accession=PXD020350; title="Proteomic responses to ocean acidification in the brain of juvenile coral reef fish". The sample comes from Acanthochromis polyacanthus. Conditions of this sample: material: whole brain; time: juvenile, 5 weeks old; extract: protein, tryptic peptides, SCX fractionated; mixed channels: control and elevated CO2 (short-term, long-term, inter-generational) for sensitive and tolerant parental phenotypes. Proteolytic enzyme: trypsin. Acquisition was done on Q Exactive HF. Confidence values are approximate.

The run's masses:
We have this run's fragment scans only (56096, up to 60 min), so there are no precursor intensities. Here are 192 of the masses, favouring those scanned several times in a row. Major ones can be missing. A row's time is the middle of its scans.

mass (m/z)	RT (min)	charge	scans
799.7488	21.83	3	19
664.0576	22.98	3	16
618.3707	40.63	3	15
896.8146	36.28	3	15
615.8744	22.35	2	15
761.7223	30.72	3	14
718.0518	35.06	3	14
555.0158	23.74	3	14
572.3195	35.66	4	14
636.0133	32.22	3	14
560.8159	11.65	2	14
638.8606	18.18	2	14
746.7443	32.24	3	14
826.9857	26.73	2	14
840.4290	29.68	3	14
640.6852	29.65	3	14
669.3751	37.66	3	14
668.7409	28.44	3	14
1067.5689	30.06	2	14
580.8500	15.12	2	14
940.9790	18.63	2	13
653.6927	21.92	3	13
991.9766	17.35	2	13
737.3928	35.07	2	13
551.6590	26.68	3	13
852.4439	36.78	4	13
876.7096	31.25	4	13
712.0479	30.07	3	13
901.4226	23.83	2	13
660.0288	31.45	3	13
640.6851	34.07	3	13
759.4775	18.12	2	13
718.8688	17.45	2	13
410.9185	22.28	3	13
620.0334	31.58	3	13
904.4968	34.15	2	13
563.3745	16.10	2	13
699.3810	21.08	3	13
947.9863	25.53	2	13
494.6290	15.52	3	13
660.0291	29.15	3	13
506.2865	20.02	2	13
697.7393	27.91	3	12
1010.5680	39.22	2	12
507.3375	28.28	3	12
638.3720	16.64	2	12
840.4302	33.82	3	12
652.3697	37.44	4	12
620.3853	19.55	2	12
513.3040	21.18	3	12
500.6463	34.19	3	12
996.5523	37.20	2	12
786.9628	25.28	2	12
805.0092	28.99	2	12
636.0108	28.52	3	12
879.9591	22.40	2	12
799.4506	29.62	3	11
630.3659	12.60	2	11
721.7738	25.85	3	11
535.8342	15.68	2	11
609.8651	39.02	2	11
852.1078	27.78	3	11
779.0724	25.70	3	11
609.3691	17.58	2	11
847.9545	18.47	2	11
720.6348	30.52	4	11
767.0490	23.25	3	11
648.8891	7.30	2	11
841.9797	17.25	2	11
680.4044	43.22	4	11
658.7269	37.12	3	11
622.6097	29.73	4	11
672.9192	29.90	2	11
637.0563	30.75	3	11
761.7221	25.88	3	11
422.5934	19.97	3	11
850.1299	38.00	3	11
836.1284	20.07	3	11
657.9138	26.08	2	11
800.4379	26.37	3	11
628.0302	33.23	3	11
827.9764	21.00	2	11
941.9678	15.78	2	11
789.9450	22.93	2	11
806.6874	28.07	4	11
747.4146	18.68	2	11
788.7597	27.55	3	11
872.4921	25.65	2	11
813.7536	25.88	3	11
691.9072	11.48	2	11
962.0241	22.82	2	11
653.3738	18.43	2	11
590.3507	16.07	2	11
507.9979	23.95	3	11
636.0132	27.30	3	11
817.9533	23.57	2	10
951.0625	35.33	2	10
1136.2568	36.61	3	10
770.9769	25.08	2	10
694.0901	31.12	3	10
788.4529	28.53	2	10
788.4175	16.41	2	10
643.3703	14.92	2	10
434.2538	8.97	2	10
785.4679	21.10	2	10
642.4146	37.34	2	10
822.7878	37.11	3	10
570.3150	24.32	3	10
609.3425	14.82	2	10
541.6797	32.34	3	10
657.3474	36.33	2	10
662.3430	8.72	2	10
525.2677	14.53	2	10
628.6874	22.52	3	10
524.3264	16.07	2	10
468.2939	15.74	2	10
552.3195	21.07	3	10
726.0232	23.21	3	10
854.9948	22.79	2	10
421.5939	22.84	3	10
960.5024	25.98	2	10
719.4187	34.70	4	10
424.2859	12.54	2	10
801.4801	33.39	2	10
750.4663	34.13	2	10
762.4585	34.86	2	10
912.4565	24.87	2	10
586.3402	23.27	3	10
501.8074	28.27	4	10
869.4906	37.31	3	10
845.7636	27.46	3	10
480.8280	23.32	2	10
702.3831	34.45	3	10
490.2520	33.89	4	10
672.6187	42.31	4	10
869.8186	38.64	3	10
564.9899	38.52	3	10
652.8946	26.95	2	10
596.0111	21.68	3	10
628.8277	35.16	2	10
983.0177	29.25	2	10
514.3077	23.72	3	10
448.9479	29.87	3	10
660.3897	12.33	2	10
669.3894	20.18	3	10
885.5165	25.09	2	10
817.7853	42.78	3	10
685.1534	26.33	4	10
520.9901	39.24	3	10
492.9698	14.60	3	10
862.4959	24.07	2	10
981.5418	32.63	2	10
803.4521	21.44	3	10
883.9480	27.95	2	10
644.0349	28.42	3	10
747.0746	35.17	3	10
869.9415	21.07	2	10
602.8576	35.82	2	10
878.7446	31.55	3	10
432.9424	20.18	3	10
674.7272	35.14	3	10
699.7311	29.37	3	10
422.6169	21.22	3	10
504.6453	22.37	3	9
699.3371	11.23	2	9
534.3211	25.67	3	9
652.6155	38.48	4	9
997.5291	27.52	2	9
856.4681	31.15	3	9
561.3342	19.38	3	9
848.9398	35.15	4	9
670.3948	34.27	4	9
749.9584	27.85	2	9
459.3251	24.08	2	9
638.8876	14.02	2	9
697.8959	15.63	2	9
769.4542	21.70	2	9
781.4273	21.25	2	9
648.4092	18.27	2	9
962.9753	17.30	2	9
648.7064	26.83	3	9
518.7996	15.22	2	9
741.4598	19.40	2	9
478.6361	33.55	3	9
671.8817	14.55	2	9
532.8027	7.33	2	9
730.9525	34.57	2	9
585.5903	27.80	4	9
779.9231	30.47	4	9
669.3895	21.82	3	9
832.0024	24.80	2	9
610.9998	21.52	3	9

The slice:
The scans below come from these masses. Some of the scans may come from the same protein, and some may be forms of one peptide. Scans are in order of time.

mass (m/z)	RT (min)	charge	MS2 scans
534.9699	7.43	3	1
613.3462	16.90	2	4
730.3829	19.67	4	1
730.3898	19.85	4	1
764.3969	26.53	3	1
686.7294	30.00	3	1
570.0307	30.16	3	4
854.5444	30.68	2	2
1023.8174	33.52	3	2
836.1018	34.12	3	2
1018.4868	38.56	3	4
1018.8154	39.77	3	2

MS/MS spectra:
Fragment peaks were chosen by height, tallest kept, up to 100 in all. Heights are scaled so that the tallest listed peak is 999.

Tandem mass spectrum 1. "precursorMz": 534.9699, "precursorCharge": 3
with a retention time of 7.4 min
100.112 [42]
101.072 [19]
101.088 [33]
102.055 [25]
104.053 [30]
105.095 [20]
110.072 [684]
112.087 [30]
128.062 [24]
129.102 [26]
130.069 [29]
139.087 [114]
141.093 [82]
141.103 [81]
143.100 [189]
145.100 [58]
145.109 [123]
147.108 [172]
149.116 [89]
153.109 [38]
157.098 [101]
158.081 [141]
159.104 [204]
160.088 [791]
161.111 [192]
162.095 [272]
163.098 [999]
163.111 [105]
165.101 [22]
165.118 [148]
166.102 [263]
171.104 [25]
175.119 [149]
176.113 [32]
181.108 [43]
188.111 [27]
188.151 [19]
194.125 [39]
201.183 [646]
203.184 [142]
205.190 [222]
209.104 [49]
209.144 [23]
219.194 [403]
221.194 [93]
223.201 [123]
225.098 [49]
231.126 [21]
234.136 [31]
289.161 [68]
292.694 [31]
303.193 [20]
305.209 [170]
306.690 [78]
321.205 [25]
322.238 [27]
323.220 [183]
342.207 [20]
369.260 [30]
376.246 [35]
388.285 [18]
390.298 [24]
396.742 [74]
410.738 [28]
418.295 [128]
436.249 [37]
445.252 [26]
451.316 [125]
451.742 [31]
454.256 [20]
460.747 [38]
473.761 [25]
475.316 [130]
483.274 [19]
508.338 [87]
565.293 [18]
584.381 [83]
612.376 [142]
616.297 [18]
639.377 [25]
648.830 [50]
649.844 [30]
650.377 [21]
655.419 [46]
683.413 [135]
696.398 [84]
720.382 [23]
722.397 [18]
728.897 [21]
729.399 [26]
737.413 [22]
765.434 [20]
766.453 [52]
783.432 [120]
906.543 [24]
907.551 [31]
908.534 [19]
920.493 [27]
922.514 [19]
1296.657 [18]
Likeliest peptide: [iTRAQ8plex]-IGHAHSGMGK[iTRAQ8plex], 0.99
Fragment matches: y1 451.316; y2 508.338; y3 639.377; y4 696.398; y5 783.432; y6 920.493; y6²⁺ 460.747; b1 418.295; b2 475.316; b3 612.376; b3²⁺ 306.690; b4 683.413; b4²⁺ 342.207; b5²⁺ 410.738; b6²⁺ 454.256; y6-H2O²⁺ 451.742; b6-H2O²⁺ 445.252; b7-H2O²⁺ 473.761; a1 390.298; a3 584.381; a4 655.419; imm(M) 104.053; imm(H) 110.072; cleaved tag 305.209

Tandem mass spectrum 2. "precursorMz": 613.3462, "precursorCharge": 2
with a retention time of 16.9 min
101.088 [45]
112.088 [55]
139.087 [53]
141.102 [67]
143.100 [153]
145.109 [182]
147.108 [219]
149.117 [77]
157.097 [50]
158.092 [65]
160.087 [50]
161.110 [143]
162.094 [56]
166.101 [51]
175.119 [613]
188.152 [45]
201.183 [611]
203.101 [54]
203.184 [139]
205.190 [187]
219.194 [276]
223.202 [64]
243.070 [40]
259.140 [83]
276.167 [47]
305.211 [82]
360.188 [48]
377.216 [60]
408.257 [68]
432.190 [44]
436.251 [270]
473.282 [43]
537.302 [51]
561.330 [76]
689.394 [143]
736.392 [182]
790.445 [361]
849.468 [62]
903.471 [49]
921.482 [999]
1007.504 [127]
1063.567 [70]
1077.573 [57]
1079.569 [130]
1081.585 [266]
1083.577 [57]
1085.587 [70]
Likeliest peptide: [iTRAQ8plex]-MTQALTTR, 0.99
Fragment matches: y1 175.119; y2 276.167; y3 377.216; y5 561.330; y6 689.394; y7 790.445; b1 436.251; b2 537.302; b4 736.392; b5 849.468; y1-NH3 158.092; y2-NH3 259.140; y3-NH3 360.188; a1 408.257; imm(R-NH3) 112.088; cleaved tag 305.211

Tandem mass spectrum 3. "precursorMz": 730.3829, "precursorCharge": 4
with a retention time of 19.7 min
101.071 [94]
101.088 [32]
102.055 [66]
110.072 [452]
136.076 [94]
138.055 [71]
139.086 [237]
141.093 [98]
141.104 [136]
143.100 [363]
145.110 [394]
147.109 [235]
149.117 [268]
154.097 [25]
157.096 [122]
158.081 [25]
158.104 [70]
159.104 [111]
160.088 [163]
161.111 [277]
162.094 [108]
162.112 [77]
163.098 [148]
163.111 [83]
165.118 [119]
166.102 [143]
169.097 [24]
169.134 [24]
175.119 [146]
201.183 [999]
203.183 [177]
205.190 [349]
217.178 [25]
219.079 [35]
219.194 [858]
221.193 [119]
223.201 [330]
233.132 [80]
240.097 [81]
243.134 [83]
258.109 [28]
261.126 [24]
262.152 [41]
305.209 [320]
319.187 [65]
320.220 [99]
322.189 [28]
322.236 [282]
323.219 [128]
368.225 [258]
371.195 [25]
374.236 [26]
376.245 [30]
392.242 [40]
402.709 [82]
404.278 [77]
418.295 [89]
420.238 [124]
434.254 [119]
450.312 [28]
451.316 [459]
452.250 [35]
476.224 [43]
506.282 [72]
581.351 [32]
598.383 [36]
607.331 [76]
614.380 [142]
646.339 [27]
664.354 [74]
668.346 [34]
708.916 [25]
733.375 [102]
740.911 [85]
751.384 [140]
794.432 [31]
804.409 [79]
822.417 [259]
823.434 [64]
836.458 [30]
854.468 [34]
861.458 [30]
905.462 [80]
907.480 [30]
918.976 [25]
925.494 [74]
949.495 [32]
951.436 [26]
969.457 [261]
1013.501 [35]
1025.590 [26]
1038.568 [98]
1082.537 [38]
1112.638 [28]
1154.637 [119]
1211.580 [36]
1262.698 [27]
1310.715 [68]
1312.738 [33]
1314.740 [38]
Likeliest peptide: [iTRAQ8plex]-SNTGSAM[Oxidation]LEQVAM[Oxidation]TDK[iTRAQ8plex]YK[iTRAQ8plex], 0.90
Fragment matches: y1 451.316; y2 614.380; y4²⁺ 581.351; y7²⁺ 740.911; y9²⁺ 854.468; b1 392.242; b2 506.282; b3 607.331; b4 664.354; b5 751.384; b6 822.417; b7 969.457; b8 1082.537; b9 1211.580; y7-CH4SO²⁺ 708.916; b4-H2O 646.339; b5-H2O 733.375; b6-H2O 804.409; b7-CH4SO 905.462; b7-H2O 951.436; imm(Q) 101.071; imm(E) 102.055; imm(Y) 136.076; cleaved tag 305.209

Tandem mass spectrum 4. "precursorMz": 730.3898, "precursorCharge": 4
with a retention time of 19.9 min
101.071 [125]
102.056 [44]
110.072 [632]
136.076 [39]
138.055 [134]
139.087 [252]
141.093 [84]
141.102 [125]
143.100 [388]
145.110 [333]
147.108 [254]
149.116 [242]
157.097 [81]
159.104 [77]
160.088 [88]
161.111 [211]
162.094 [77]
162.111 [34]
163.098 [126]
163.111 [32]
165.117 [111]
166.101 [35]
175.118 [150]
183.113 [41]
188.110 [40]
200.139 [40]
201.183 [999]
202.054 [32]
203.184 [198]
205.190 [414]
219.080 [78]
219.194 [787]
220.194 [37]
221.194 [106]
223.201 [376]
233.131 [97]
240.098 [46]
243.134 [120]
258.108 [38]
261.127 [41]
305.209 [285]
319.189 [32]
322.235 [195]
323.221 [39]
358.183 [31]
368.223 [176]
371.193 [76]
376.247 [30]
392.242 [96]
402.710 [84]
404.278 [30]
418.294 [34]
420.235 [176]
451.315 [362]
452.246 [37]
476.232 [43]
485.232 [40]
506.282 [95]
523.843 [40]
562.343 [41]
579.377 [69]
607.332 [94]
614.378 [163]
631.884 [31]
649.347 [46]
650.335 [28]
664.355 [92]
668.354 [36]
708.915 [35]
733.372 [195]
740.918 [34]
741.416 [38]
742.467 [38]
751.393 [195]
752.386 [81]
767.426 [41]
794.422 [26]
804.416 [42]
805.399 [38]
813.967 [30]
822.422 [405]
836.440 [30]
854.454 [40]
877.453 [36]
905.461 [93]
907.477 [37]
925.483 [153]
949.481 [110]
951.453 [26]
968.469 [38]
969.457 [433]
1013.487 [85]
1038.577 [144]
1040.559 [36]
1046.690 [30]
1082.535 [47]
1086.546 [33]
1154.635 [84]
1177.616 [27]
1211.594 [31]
Same precursor as scan 3 and at about the same time. Shared peaks include scan 3's b5, b6, b7, b8, b9, y1, y2 and y7²⁺.
Likeliest peptide: [iTRAQ8plex]-SNTGSAM[Oxidation]LEQVAM[Oxidation]TDK[iTRAQ8plex]YK[iTRAQ8plex], 0.99
Fragment matches: y1 451.315; y2 614.378; y3 1046.690; y3²⁺ 523.843; y5²⁺ 631.884; y7²⁺ 740.918; y14³⁺ 752.386; b1 392.242; b2 506.282; b3 607.332; b4 664.355; b5 751.393; b6 822.422; b7 969.457; b8 1082.535; b9 1211.594; y7-CH4SO²⁺ 708.915; y12-NH3²⁺ 1040.559; b5-H2O 733.372; b6-H2O 804.416; b6-NH3 805.399; b7-CH4SO 905.461; b7-H2O 951.453; a6 794.422; internal LEQ 371.193; imm(Q) 101.071; imm(E) 102.056; imm(Y) 136.076; cleaved tag 305.209; y7²⁺ isotope 741.416

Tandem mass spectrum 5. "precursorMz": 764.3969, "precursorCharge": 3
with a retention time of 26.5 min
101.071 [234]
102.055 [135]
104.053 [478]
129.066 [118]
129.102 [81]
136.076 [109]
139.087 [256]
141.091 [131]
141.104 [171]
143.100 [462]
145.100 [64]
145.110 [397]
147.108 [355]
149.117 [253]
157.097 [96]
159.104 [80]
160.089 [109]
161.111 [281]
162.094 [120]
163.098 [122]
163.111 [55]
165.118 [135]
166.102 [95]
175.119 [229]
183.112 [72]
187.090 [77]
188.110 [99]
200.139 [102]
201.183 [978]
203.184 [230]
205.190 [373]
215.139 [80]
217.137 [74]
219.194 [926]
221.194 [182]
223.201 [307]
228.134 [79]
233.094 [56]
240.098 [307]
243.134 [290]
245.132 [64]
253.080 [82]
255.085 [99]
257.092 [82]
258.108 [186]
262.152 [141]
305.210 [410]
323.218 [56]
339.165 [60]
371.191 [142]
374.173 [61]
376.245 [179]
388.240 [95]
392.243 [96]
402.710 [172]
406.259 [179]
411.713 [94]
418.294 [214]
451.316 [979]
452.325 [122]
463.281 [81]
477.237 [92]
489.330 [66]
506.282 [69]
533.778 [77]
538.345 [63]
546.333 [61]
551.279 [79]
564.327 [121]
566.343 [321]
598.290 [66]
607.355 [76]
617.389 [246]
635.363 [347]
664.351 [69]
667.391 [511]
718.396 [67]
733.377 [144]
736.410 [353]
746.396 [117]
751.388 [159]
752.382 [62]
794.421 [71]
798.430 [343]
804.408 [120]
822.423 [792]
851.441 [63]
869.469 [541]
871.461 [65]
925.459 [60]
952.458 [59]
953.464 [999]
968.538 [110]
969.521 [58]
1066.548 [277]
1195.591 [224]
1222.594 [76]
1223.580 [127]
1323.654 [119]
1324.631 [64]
Against scan 3, the neutral mass is about 627.33 Da lighter. The peaks in common include scan 3's b1, b2, b4, b5, b6 and y1.
Likeliest peptide: [iTRAQ8plex]-SNTGSAMLEQVAMTDK[iTRAQ8plex], 0.99
Fragment matches: y1 451.316; y2 566.343; y3 667.391; y4 798.430; y5 869.469; y6 968.538; b1 392.243; b2 506.282; b4 664.351; b5 751.388; b6 822.423; b7 953.464; b8 1066.548; b9 1195.591; b10 1323.654; b5-H2O 733.377; b6-H2O 804.408; internal LEQ 371.191; internal MLE 374.173; imm(Q) 101.071; imm(E) 102.055; imm(M) 104.053; cleaved tag 305.210

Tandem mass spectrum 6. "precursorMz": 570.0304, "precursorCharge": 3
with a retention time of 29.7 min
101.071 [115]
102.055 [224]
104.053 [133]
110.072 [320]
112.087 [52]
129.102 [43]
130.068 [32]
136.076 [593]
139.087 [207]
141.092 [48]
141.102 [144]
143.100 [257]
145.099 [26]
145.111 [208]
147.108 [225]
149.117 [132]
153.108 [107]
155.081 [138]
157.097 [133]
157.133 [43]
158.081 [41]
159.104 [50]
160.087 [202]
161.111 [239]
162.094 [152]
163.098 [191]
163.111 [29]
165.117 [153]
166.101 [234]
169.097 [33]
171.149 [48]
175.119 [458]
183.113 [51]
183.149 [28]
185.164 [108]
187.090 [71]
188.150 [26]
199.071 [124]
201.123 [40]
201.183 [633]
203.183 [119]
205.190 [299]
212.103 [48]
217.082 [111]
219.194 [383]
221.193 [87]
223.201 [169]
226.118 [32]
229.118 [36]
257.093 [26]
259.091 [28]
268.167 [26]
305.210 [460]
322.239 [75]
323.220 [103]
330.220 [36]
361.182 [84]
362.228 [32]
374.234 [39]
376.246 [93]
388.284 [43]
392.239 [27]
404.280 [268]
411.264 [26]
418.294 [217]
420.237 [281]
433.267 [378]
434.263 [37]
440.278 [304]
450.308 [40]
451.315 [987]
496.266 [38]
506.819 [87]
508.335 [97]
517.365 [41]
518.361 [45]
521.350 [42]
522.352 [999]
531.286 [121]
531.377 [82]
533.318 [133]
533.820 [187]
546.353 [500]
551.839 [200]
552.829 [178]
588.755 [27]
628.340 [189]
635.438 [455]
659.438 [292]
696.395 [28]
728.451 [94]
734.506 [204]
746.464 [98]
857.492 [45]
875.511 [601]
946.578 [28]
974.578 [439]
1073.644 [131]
Likeliest peptide: [iTRAQ8plex]-QLISEVVLAK[iTRAQ8plex], 0.99
Fragment matches: y1 451.315; y2 522.352; y3 635.438; y4 734.506; b1 433.267; b2 546.353; b3 659.438; b4 746.464; b5 875.511; b6 974.578; b7 1073.644; b4-H2O 728.451; b5-H2O 857.492; a2 518.361; a6 946.578; imm(Q) 101.071; imm(E) 102.055; cleaved tag 305.210

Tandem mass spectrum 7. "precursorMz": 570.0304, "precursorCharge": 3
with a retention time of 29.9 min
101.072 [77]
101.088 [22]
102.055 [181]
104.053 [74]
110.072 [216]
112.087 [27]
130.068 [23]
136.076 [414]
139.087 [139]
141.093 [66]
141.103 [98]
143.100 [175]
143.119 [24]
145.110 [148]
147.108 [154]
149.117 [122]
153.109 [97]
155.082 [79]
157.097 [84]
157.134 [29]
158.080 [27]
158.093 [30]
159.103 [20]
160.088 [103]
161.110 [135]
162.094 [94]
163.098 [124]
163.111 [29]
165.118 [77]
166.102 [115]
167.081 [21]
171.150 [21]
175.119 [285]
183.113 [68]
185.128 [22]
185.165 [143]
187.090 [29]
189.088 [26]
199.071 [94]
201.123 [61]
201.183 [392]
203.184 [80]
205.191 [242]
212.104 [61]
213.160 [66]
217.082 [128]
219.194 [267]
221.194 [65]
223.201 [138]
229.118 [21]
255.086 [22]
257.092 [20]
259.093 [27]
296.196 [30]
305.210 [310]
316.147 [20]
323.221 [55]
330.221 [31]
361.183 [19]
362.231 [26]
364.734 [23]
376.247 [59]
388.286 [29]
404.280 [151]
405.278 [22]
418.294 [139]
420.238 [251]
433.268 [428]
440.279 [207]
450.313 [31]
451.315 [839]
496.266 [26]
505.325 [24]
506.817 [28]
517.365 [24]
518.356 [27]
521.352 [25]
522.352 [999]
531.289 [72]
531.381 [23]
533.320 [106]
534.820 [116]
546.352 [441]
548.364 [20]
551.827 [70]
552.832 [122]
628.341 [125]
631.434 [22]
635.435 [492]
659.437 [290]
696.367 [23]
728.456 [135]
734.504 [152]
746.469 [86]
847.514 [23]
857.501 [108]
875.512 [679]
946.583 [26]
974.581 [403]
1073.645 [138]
The same precursor as scan 6 and at about the same time. Recurring here: scan 6's b4, b5, b6, b7, y1, y2, y3 and y4.
Likeliest peptide: [iTRAQ8plex]-QLISEVVLAK[iTRAQ8plex], 0.99
Fragment matches: y1 451.315; y2 522.352; y3 635.435; y4 734.504; b1 433.268; b2 546.352; b3 659.437; b4 746.469; b5 875.512; b6 974.581; b7 1073.645; y2-NH3 505.325; b4-H2O 728.456; b5-H2O 857.501; a1 405.278; a2 518.356; a5 847.514; a6 946.583; internal LA-CO 157.134; internal IS-H2O 183.113; internal LA 185.128; internal VL-CO 185.165; internal SE-CO 189.088; internal SE-H2O 199.071; internal IS 201.123; internal VL 213.160; internal SE 217.082; internal EV 229.118; internal SEV 316.147; imm(Q) 101.072; imm(E) 102.055; cleaved tag 305.210

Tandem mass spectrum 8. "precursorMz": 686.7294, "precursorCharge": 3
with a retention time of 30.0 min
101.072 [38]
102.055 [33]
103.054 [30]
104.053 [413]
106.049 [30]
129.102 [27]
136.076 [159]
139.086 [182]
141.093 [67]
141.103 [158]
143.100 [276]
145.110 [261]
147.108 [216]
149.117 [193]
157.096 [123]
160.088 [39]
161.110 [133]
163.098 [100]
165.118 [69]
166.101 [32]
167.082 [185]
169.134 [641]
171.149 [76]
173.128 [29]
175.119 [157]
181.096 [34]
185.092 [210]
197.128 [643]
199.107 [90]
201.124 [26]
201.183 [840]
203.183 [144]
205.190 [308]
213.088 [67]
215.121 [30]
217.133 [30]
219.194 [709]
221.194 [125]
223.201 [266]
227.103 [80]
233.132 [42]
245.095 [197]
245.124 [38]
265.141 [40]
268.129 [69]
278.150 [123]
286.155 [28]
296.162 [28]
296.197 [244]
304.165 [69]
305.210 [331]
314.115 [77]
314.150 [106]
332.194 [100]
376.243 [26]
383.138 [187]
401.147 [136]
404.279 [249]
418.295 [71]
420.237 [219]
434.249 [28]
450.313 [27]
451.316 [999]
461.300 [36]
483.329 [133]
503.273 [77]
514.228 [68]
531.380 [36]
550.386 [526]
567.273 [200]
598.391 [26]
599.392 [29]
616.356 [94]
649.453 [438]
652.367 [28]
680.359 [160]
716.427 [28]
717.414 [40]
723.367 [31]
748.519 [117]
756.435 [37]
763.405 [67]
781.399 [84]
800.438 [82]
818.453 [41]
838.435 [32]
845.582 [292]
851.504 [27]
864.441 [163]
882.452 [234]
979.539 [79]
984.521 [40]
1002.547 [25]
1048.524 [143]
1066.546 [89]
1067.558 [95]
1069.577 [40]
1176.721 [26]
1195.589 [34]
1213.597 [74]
Likeliest peptide: [iTRAQ8plex]-DM[Oxidation]ITTPSFPVVVK[iTRAQ8plex], 0.99
Fragment matches: y1 451.316; y2 550.386; y3 649.453; y4 748.519; y5 845.582; y8 1176.721; b1 420.237; b2 567.273; b3 680.359; b4 781.399; b5 882.452; b7 1066.546; b8 1213.597; b2-CH4SO 503.273; b3-CH4SO 616.356; b4-H2O 763.405; b5-CH4SO 818.453; b5-H2O 864.441; b7-H2O 1048.524; b8-H2O 1195.589; a3 652.367; internal PVV 296.197; imm(M) 104.053; cleaved tag 305.210; b7 isotope 1067.558

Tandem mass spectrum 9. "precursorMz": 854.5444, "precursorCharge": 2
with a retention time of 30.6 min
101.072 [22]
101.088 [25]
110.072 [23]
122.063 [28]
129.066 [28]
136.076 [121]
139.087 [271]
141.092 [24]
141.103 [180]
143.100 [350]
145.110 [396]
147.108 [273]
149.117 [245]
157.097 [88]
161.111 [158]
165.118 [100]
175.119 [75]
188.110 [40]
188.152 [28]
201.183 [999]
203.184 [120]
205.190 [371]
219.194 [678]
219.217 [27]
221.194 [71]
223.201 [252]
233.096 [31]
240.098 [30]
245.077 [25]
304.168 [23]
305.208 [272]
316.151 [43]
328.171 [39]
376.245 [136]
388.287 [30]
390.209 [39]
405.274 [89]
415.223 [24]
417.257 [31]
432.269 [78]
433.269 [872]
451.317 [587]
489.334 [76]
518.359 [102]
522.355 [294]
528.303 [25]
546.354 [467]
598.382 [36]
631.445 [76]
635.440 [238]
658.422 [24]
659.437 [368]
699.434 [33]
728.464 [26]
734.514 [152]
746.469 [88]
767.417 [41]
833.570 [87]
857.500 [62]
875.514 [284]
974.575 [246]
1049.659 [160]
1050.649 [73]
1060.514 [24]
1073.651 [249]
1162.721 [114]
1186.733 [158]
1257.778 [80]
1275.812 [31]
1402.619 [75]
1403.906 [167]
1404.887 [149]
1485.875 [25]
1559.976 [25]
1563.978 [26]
The same neutral mass as scan 6, at another charge. Shared peaks include scan 6's b4, b5, b6, b7, y1, y2, y3 and y4.
Likeliest peptide: [iTRAQ8plex]-QLISEVVLAK[iTRAQ8plex], 0.99
Fragment matches: y1 451.317; y2 522.355; y3 635.440; y4 734.514; y5 833.570; y7 1049.659; y8 1162.721; y9 1275.812; b1 433.269; b2 546.354; b3 659.437; b4 746.469; b5 875.514; b6 974.575; b7 1073.651; b8 1186.733; b9 1257.778; b4-H2O 728.464; b5-H2O 857.500; a1 405.274; a2 518.359; a3 631.445; internal SEV 316.151; imm(Q) 101.072

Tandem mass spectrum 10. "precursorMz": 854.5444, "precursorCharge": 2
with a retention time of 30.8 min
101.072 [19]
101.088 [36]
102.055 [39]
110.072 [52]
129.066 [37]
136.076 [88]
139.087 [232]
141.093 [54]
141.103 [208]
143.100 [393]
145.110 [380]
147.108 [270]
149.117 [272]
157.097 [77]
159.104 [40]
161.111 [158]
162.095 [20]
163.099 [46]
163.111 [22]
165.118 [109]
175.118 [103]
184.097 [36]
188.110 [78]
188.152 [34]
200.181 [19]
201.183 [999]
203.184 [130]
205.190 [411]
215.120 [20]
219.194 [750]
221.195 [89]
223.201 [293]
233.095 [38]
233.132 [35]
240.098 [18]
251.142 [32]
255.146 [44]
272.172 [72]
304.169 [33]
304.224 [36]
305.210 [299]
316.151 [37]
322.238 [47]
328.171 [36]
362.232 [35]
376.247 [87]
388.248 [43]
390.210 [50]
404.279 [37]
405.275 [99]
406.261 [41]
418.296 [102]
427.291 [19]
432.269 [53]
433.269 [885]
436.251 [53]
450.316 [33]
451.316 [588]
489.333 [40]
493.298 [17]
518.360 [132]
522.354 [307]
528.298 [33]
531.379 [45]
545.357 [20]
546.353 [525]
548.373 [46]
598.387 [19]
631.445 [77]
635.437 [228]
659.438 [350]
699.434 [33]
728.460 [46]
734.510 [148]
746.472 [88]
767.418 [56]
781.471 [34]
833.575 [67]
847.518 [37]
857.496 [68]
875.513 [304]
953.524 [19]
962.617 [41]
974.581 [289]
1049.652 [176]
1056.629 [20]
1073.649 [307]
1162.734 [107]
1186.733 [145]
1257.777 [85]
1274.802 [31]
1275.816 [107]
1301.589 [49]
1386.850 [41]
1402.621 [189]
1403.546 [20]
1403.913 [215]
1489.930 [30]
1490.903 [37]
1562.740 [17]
The same precursor as scan 9 and at about the same time. Recurring here: scan 9's y1, y2, y3, y4, y5, y7, y8 and y9.
Likeliest peptide: [iTRAQ8plex]-QLISEVVLAK[iTRAQ8plex], 0.99
Fragment matches: y1 451.316; y2 522.354; y3 635.437; y4 734.510; y5 833.575; y6 962.617; y7 1049.652; y8 1162.734; y9 1275.816; b1 433.269; b2 546.353; b3 659.438; b4 746.472; b5 875.513; b6 974.581; b7 1073.649; b8 1186.733; b9 1257.777; b4-H2O 728.460; b5-H2O 857.496; b7-NH3 1056.629; a1 405.275; a2 518.360; a3 631.445; a5 847.518; internal SEV 316.151; imm(Q) 101.072; imm(E) 102.055; cleaved tag 305.210

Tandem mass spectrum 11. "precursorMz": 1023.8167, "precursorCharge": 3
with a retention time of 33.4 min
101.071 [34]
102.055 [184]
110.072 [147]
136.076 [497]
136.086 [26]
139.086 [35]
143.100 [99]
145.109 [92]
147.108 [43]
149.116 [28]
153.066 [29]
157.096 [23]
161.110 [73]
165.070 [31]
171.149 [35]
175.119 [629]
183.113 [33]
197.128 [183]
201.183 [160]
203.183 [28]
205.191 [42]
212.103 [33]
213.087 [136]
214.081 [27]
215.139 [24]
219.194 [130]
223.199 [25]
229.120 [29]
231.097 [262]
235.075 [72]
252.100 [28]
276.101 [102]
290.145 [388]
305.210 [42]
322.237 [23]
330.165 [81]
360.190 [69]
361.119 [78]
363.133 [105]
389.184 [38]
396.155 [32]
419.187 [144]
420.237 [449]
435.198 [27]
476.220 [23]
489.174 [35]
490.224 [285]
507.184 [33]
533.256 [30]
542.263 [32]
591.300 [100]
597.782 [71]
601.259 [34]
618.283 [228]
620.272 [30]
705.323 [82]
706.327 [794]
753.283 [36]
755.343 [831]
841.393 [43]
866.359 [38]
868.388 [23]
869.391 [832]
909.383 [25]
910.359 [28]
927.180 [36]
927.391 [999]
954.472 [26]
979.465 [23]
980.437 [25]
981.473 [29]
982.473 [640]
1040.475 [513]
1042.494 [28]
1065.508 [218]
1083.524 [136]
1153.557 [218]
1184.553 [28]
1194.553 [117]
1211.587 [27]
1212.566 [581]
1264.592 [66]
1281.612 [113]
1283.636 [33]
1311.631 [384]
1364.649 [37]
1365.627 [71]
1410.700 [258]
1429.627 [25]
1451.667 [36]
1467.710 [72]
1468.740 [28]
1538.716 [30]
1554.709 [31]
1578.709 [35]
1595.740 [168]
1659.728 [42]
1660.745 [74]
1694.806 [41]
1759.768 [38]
Likeliest peptide: [iTRAQ8plex]-DGNDYITEVVGSSM[Oxidation]QLIGDHQAEDR, 0.99
Fragment matches: y1 175.119; y2 290.145; y3 419.187; y4 490.224; y5 618.283; y6 755.343; y8 927.391; y9 1040.475; y10 1153.557; y11 1281.612; y15 1659.728; b1 420.237; b3 591.300; b4 706.327; b5 869.391; b6 982.473; b7 1083.524; b8 1212.566; b9 1311.631; b10 1410.700; b11 1467.710; y5-NH3 601.259; y8-H2O 909.383; y8-NH3 910.359; y11-NH3 1264.592; y12-CH4SO 1364.649; y14-CH4SO 1538.716; y15-CH4SO 1595.740; y16-CH4SO 1694.806; b7-H2O 1065.508; b8-H2O 1194.553; a5 841.393; a9 1283.636; internal VG 157.096; internal IT-H2O 197.128; internal TE-H2O 213.087; internal IT 215.139; internal TE 231.097; internal SM[Oxidation] 235.075; internal M[Oxidation]Q 276.101; internal TEV 330.165; internal SM[Oxidation]Q 363.133; internal M[Oxidation]QL 389.184; imm(Q) 101.071; imm(E) 102.055; imm(H) 110.072; imm(Y) 136.076; cleaved tag 305.210

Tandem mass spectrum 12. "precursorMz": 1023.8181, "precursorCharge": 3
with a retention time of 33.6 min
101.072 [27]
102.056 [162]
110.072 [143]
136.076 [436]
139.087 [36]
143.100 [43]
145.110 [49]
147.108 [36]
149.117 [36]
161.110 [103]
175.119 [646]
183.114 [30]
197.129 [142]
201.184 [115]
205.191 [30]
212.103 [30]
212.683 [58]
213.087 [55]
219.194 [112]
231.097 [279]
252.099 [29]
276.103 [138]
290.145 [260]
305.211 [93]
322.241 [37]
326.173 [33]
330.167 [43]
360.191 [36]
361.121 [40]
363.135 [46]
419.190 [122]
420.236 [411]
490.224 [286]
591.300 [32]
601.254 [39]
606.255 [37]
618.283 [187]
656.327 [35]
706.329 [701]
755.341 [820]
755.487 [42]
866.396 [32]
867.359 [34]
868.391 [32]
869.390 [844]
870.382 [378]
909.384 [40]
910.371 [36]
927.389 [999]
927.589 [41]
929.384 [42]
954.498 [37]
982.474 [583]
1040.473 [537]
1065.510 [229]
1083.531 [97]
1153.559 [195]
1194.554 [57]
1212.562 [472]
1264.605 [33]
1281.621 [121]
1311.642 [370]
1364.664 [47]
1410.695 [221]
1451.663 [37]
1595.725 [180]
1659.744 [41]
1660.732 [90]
Same precursor as scan 11 and at about the same time. Recurring here: that scan's y4, y5, y6, y8, y9, y10, y11 and y15.
Likeliest peptide: [iTRAQ8plex]-DGNDYITEVVGSSM[Oxidation]QLIGDHQAEDR, 0.99
Fragment matches: y1 175.119; y2 290.145; y3 419.190; y4 490.224; y5 618.283; y6 755.341; y8 927.389; y9 1040.473; y10 1153.559; y11 1281.621; y15 1659.744; b1 420.236; b3 591.300; b4 706.329; b5 869.390; b6 982.474; b7 1083.531; b8 1212.562; b9 1311.642; b10 1410.695; y5-NH3 601.254; y8-H2O 909.384; y8-NH3 910.371; y11-NH3 1264.605; b7-H2O 1065.510; b8-H2O 1194.554; internal TE-H2O 213.087; internal TE 231.097; internal M[Oxidation]Q 276.103; internal TEV 330.167; internal SM[Oxidation]Q 363.135; imm(Q) 101.072; imm(E) 102.056; imm(H) 110.072; imm(Y) 136.076; cleaved tag 305.211

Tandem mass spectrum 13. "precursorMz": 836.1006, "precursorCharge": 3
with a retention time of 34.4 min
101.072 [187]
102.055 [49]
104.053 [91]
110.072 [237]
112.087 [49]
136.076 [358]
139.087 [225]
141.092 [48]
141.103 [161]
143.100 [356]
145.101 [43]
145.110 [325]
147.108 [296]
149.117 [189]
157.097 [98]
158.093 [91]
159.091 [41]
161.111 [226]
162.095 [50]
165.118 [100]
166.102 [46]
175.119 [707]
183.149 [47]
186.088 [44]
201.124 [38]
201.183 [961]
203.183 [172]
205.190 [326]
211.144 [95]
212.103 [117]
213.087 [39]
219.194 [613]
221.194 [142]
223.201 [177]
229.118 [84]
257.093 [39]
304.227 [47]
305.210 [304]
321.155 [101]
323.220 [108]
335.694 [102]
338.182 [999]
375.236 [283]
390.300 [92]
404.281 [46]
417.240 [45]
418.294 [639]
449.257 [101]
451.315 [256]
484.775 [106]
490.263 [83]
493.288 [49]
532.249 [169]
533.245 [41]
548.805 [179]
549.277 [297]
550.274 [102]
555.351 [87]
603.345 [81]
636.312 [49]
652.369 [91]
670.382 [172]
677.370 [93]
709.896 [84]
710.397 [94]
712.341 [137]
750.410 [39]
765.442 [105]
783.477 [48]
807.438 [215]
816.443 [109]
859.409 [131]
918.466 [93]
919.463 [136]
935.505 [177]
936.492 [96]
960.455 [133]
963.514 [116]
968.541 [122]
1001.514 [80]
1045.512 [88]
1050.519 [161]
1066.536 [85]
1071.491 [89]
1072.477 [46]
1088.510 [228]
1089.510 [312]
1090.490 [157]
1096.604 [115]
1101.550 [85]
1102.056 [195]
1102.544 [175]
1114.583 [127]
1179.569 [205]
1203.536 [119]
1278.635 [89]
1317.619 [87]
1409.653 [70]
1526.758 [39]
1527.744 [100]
Likeliest peptide: [iTRAQ8plex]-LGSDRFPLIDQTFYPNYR, 0.99
Fragment matches: y1 175.119; y2 338.182; y4 549.277; y5 712.341; y6 859.409; y7 960.455; y8 1088.510; y9 1203.536; y12 1526.758; b1 418.294; b4 677.370; b5²⁺ 417.240; b10²⁺ 709.896; y1-NH3 158.093; y2-NH3 321.155; y4-NH3 532.249; y8-NH3 1071.491; b5-NH3 816.443; b6-NH3 963.514; a1 390.300; imm(Q) 101.072; imm(R-NH3) 112.087; imm(Y) 136.076; cleaved tag 305.210; b10²⁺ isotope 710.397
Probably mixed in: [iTRAQ8plex]-LHDINAQMVEDQGFLDSLR (3+), giving y3 375.236; y4 490.263; b2 555.351; y5 603.345; b3 670.382; y6 750.410; y7 807.438; b6 968.541; y9 1050.519; b7 1096.604; y11 1278.635

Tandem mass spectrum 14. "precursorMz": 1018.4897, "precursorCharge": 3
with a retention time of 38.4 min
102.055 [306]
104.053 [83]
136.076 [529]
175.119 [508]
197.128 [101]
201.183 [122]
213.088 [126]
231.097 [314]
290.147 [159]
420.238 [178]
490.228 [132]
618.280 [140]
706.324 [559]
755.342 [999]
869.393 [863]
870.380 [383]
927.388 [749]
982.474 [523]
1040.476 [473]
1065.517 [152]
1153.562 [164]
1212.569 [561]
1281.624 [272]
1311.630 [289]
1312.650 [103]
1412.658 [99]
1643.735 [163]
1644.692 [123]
Relative to scan 11, this peptide measures about 15.98 Da lighter. Recurring here: that scan's y2, y4, y5, y6, y8, y9, y10 and y11. Moved by the same mass: scan 11's y15 to 1643.735.
Likeliest peptide: [iTRAQ8plex]-DGNDYITEVVGSSMQLIGDHQAEDR, 0.99
Fragment matches: y1 175.119; y2 290.147; y4 490.228; y5 618.280; y6 755.342; y7 870.380; y8 927.388; y9 1040.476; y10 1153.562; y11 1281.624; y12 1412.658; y15 1643.735; b1 420.238; b4 706.324; b5 869.393; b6 982.474; b8 1212.569; b9 1311.630; b7-H2O 1065.517; internal TE-H2O 213.088; internal TE 231.097; imm(E) 102.055; imm(M) 104.053; imm(Y) 136.076

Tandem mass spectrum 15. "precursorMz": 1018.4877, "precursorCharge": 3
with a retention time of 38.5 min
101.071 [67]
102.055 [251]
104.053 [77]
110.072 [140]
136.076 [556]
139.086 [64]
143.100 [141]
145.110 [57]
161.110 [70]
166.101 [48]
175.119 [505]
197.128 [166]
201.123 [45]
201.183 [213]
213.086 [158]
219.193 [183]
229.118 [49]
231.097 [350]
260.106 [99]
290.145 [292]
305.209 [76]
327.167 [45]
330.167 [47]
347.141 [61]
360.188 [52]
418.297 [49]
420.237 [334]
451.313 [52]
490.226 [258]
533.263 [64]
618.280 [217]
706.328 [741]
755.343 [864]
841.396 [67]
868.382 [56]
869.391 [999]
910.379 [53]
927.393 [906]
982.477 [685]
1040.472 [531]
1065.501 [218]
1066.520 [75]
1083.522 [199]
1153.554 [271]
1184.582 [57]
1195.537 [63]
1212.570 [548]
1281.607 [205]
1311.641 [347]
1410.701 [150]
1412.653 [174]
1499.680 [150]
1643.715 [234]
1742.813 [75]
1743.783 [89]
The same precursor as scan 14 and at about the same time. Shared peaks include that scan's y5, y6, y8, y9, y10, y11, y12 and y15.
Likeliest peptide: [iTRAQ8plex]-DGNDYITEVVGSSMQLIGDHQAEDR, 0.99
Fragment matches: y1 175.119; y2 290.145; y4 490.226; y5 618.280; y6 755.343; y8 927.393; y9 1040.472; y10 1153.554; y11 1281.607; y12 1412.653; y13 1499.680; y15 1643.715; y16 1742.813; b1 420.237; b4 706.328; b5 869.391; b6 982.477; b7 1083.522; b8 1212.570; b9 1311.641; b10 1410.701; y8-NH3 910.379; b7-H2O 1065.501; b8-NH3 1195.537; a5 841.396; internal EV-CO 201.123; internal TE-H2O 213.086; internal EV 229.118; internal TE 231.097; internal MQ 260.106; internal TEV 330.167; imm(Q) 101.071; imm(E) 102.055; imm(M) 104.053; imm(H) 110.072; imm(Y) 136.076; cleaved tag 305.209

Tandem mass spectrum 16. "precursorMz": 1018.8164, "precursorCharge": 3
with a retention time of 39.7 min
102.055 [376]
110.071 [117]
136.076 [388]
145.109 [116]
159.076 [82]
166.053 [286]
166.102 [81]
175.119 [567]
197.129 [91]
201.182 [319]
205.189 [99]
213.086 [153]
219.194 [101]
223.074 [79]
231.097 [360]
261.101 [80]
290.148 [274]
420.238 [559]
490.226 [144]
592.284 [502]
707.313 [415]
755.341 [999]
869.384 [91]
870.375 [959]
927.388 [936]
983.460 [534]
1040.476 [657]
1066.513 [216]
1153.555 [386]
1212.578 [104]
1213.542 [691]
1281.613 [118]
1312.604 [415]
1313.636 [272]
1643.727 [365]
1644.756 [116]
Compared with scan 14, the neutral mass is about 0.98 Da heavier. Shared peaks include that scan's y2, y4, y6, y8, y9, y10, y11 and y15. Moved by the same mass: that scan's b4 to 707.313, b5 to 870.375, b6 to 983.460, b8 to 1213.542, b9 to 1312.604.
Likeliest peptide: [iTRAQ8plex]-DGN[Deamidated]DYITEVVGSSMQLIGDHQAEDR, 0.95
Fragment matches: y1 175.119; y2 290.148; y4 490.226; y6 755.341; y8 927.388; y9 1040.476; y10 1153.555; y11 1281.613; y15 1643.727; b1 420.238; b3 592.284; b4 707.313; b5 870.375; b6 983.460; b8 1213.542; b9 1312.604; internal TE-H2O 213.086; internal TE 231.097; imm(E) 102.055; imm(H) 110.071; imm(Y) 136.076

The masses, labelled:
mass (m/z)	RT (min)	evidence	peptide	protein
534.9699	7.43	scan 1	[iTRAQ8plex]-IGHAHSGMGK[iTRAQ8plex]	Synapsin-1 (A0A3Q1EXW1)
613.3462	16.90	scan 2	[iTRAQ8plex]-MTQALTTR	Synapsin-1 (A0A3Q1EXW1)
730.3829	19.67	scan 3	[iTRAQ8plex]-SNTGSAM[Oxidation]LEQVAM[Oxidation]TDK[iTRAQ8plex]YK[iTRAQ8plex]	Synapsin-1 (A0A3Q1EXW1)
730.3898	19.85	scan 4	[iTRAQ8plex]-SNTGSAM[Oxidation]LEQVAM[Oxidation]TDK[iTRAQ8plex]YK[iTRAQ8plex]	Synapsin-1 (A0A3Q1EXW1)
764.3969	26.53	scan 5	[iTRAQ8plex]-SNTGSAMLEQVAMTDK[iTRAQ8plex]	Synapsin-1 (A0A3Q1EXW1)
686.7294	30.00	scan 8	[iTRAQ8plex]-DM[Oxidation]ITTPSFPVVVK[iTRAQ8plex]	Synapsin-1 (A0A3Q1EXW1)
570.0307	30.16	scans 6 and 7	[iTRAQ8plex]-QLISEVVLAK[iTRAQ8plex]	Synapsin-1 (A0A3Q1EXW1)
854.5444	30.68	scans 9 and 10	[iTRAQ8plex]-QLISEVVLAK[iTRAQ8plex]	Synapsin-1 (A0A3Q1EXW1)
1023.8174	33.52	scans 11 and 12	[iTRAQ8plex]-DGNDYITEVVGSSM[Oxidation]QLIGDHQAEDR	Synapsin-1 (A0A3Q1EXW1)
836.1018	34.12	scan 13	[iTRAQ8plex]-LGSDRFPLIDQTFYPNYR	Synapsin-1 (A0A3Q1EXW1)
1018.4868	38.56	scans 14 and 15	[iTRAQ8plex]-DGNDYITEVVGSSMQLIGDHQAEDR	Synapsin-1 (A0A3Q1EXW1)
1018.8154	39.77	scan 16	[iTRAQ8plex]-DGN[Deamidated]DYITEVVGSSMQLIGDHQAEDR	Synapsin-1 (A0A3Q1EXW1)

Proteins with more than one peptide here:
- Scans 1, 2, 3, 4, 5, 6, 7, 8, 9, 10, 11, 12, 13, 14, 15 and 16: 8 peptides of Synapsin-1 (A0A3Q1EXW1). These scans cover residues 259-299, 357-374 and 399-441 of its 809 residues.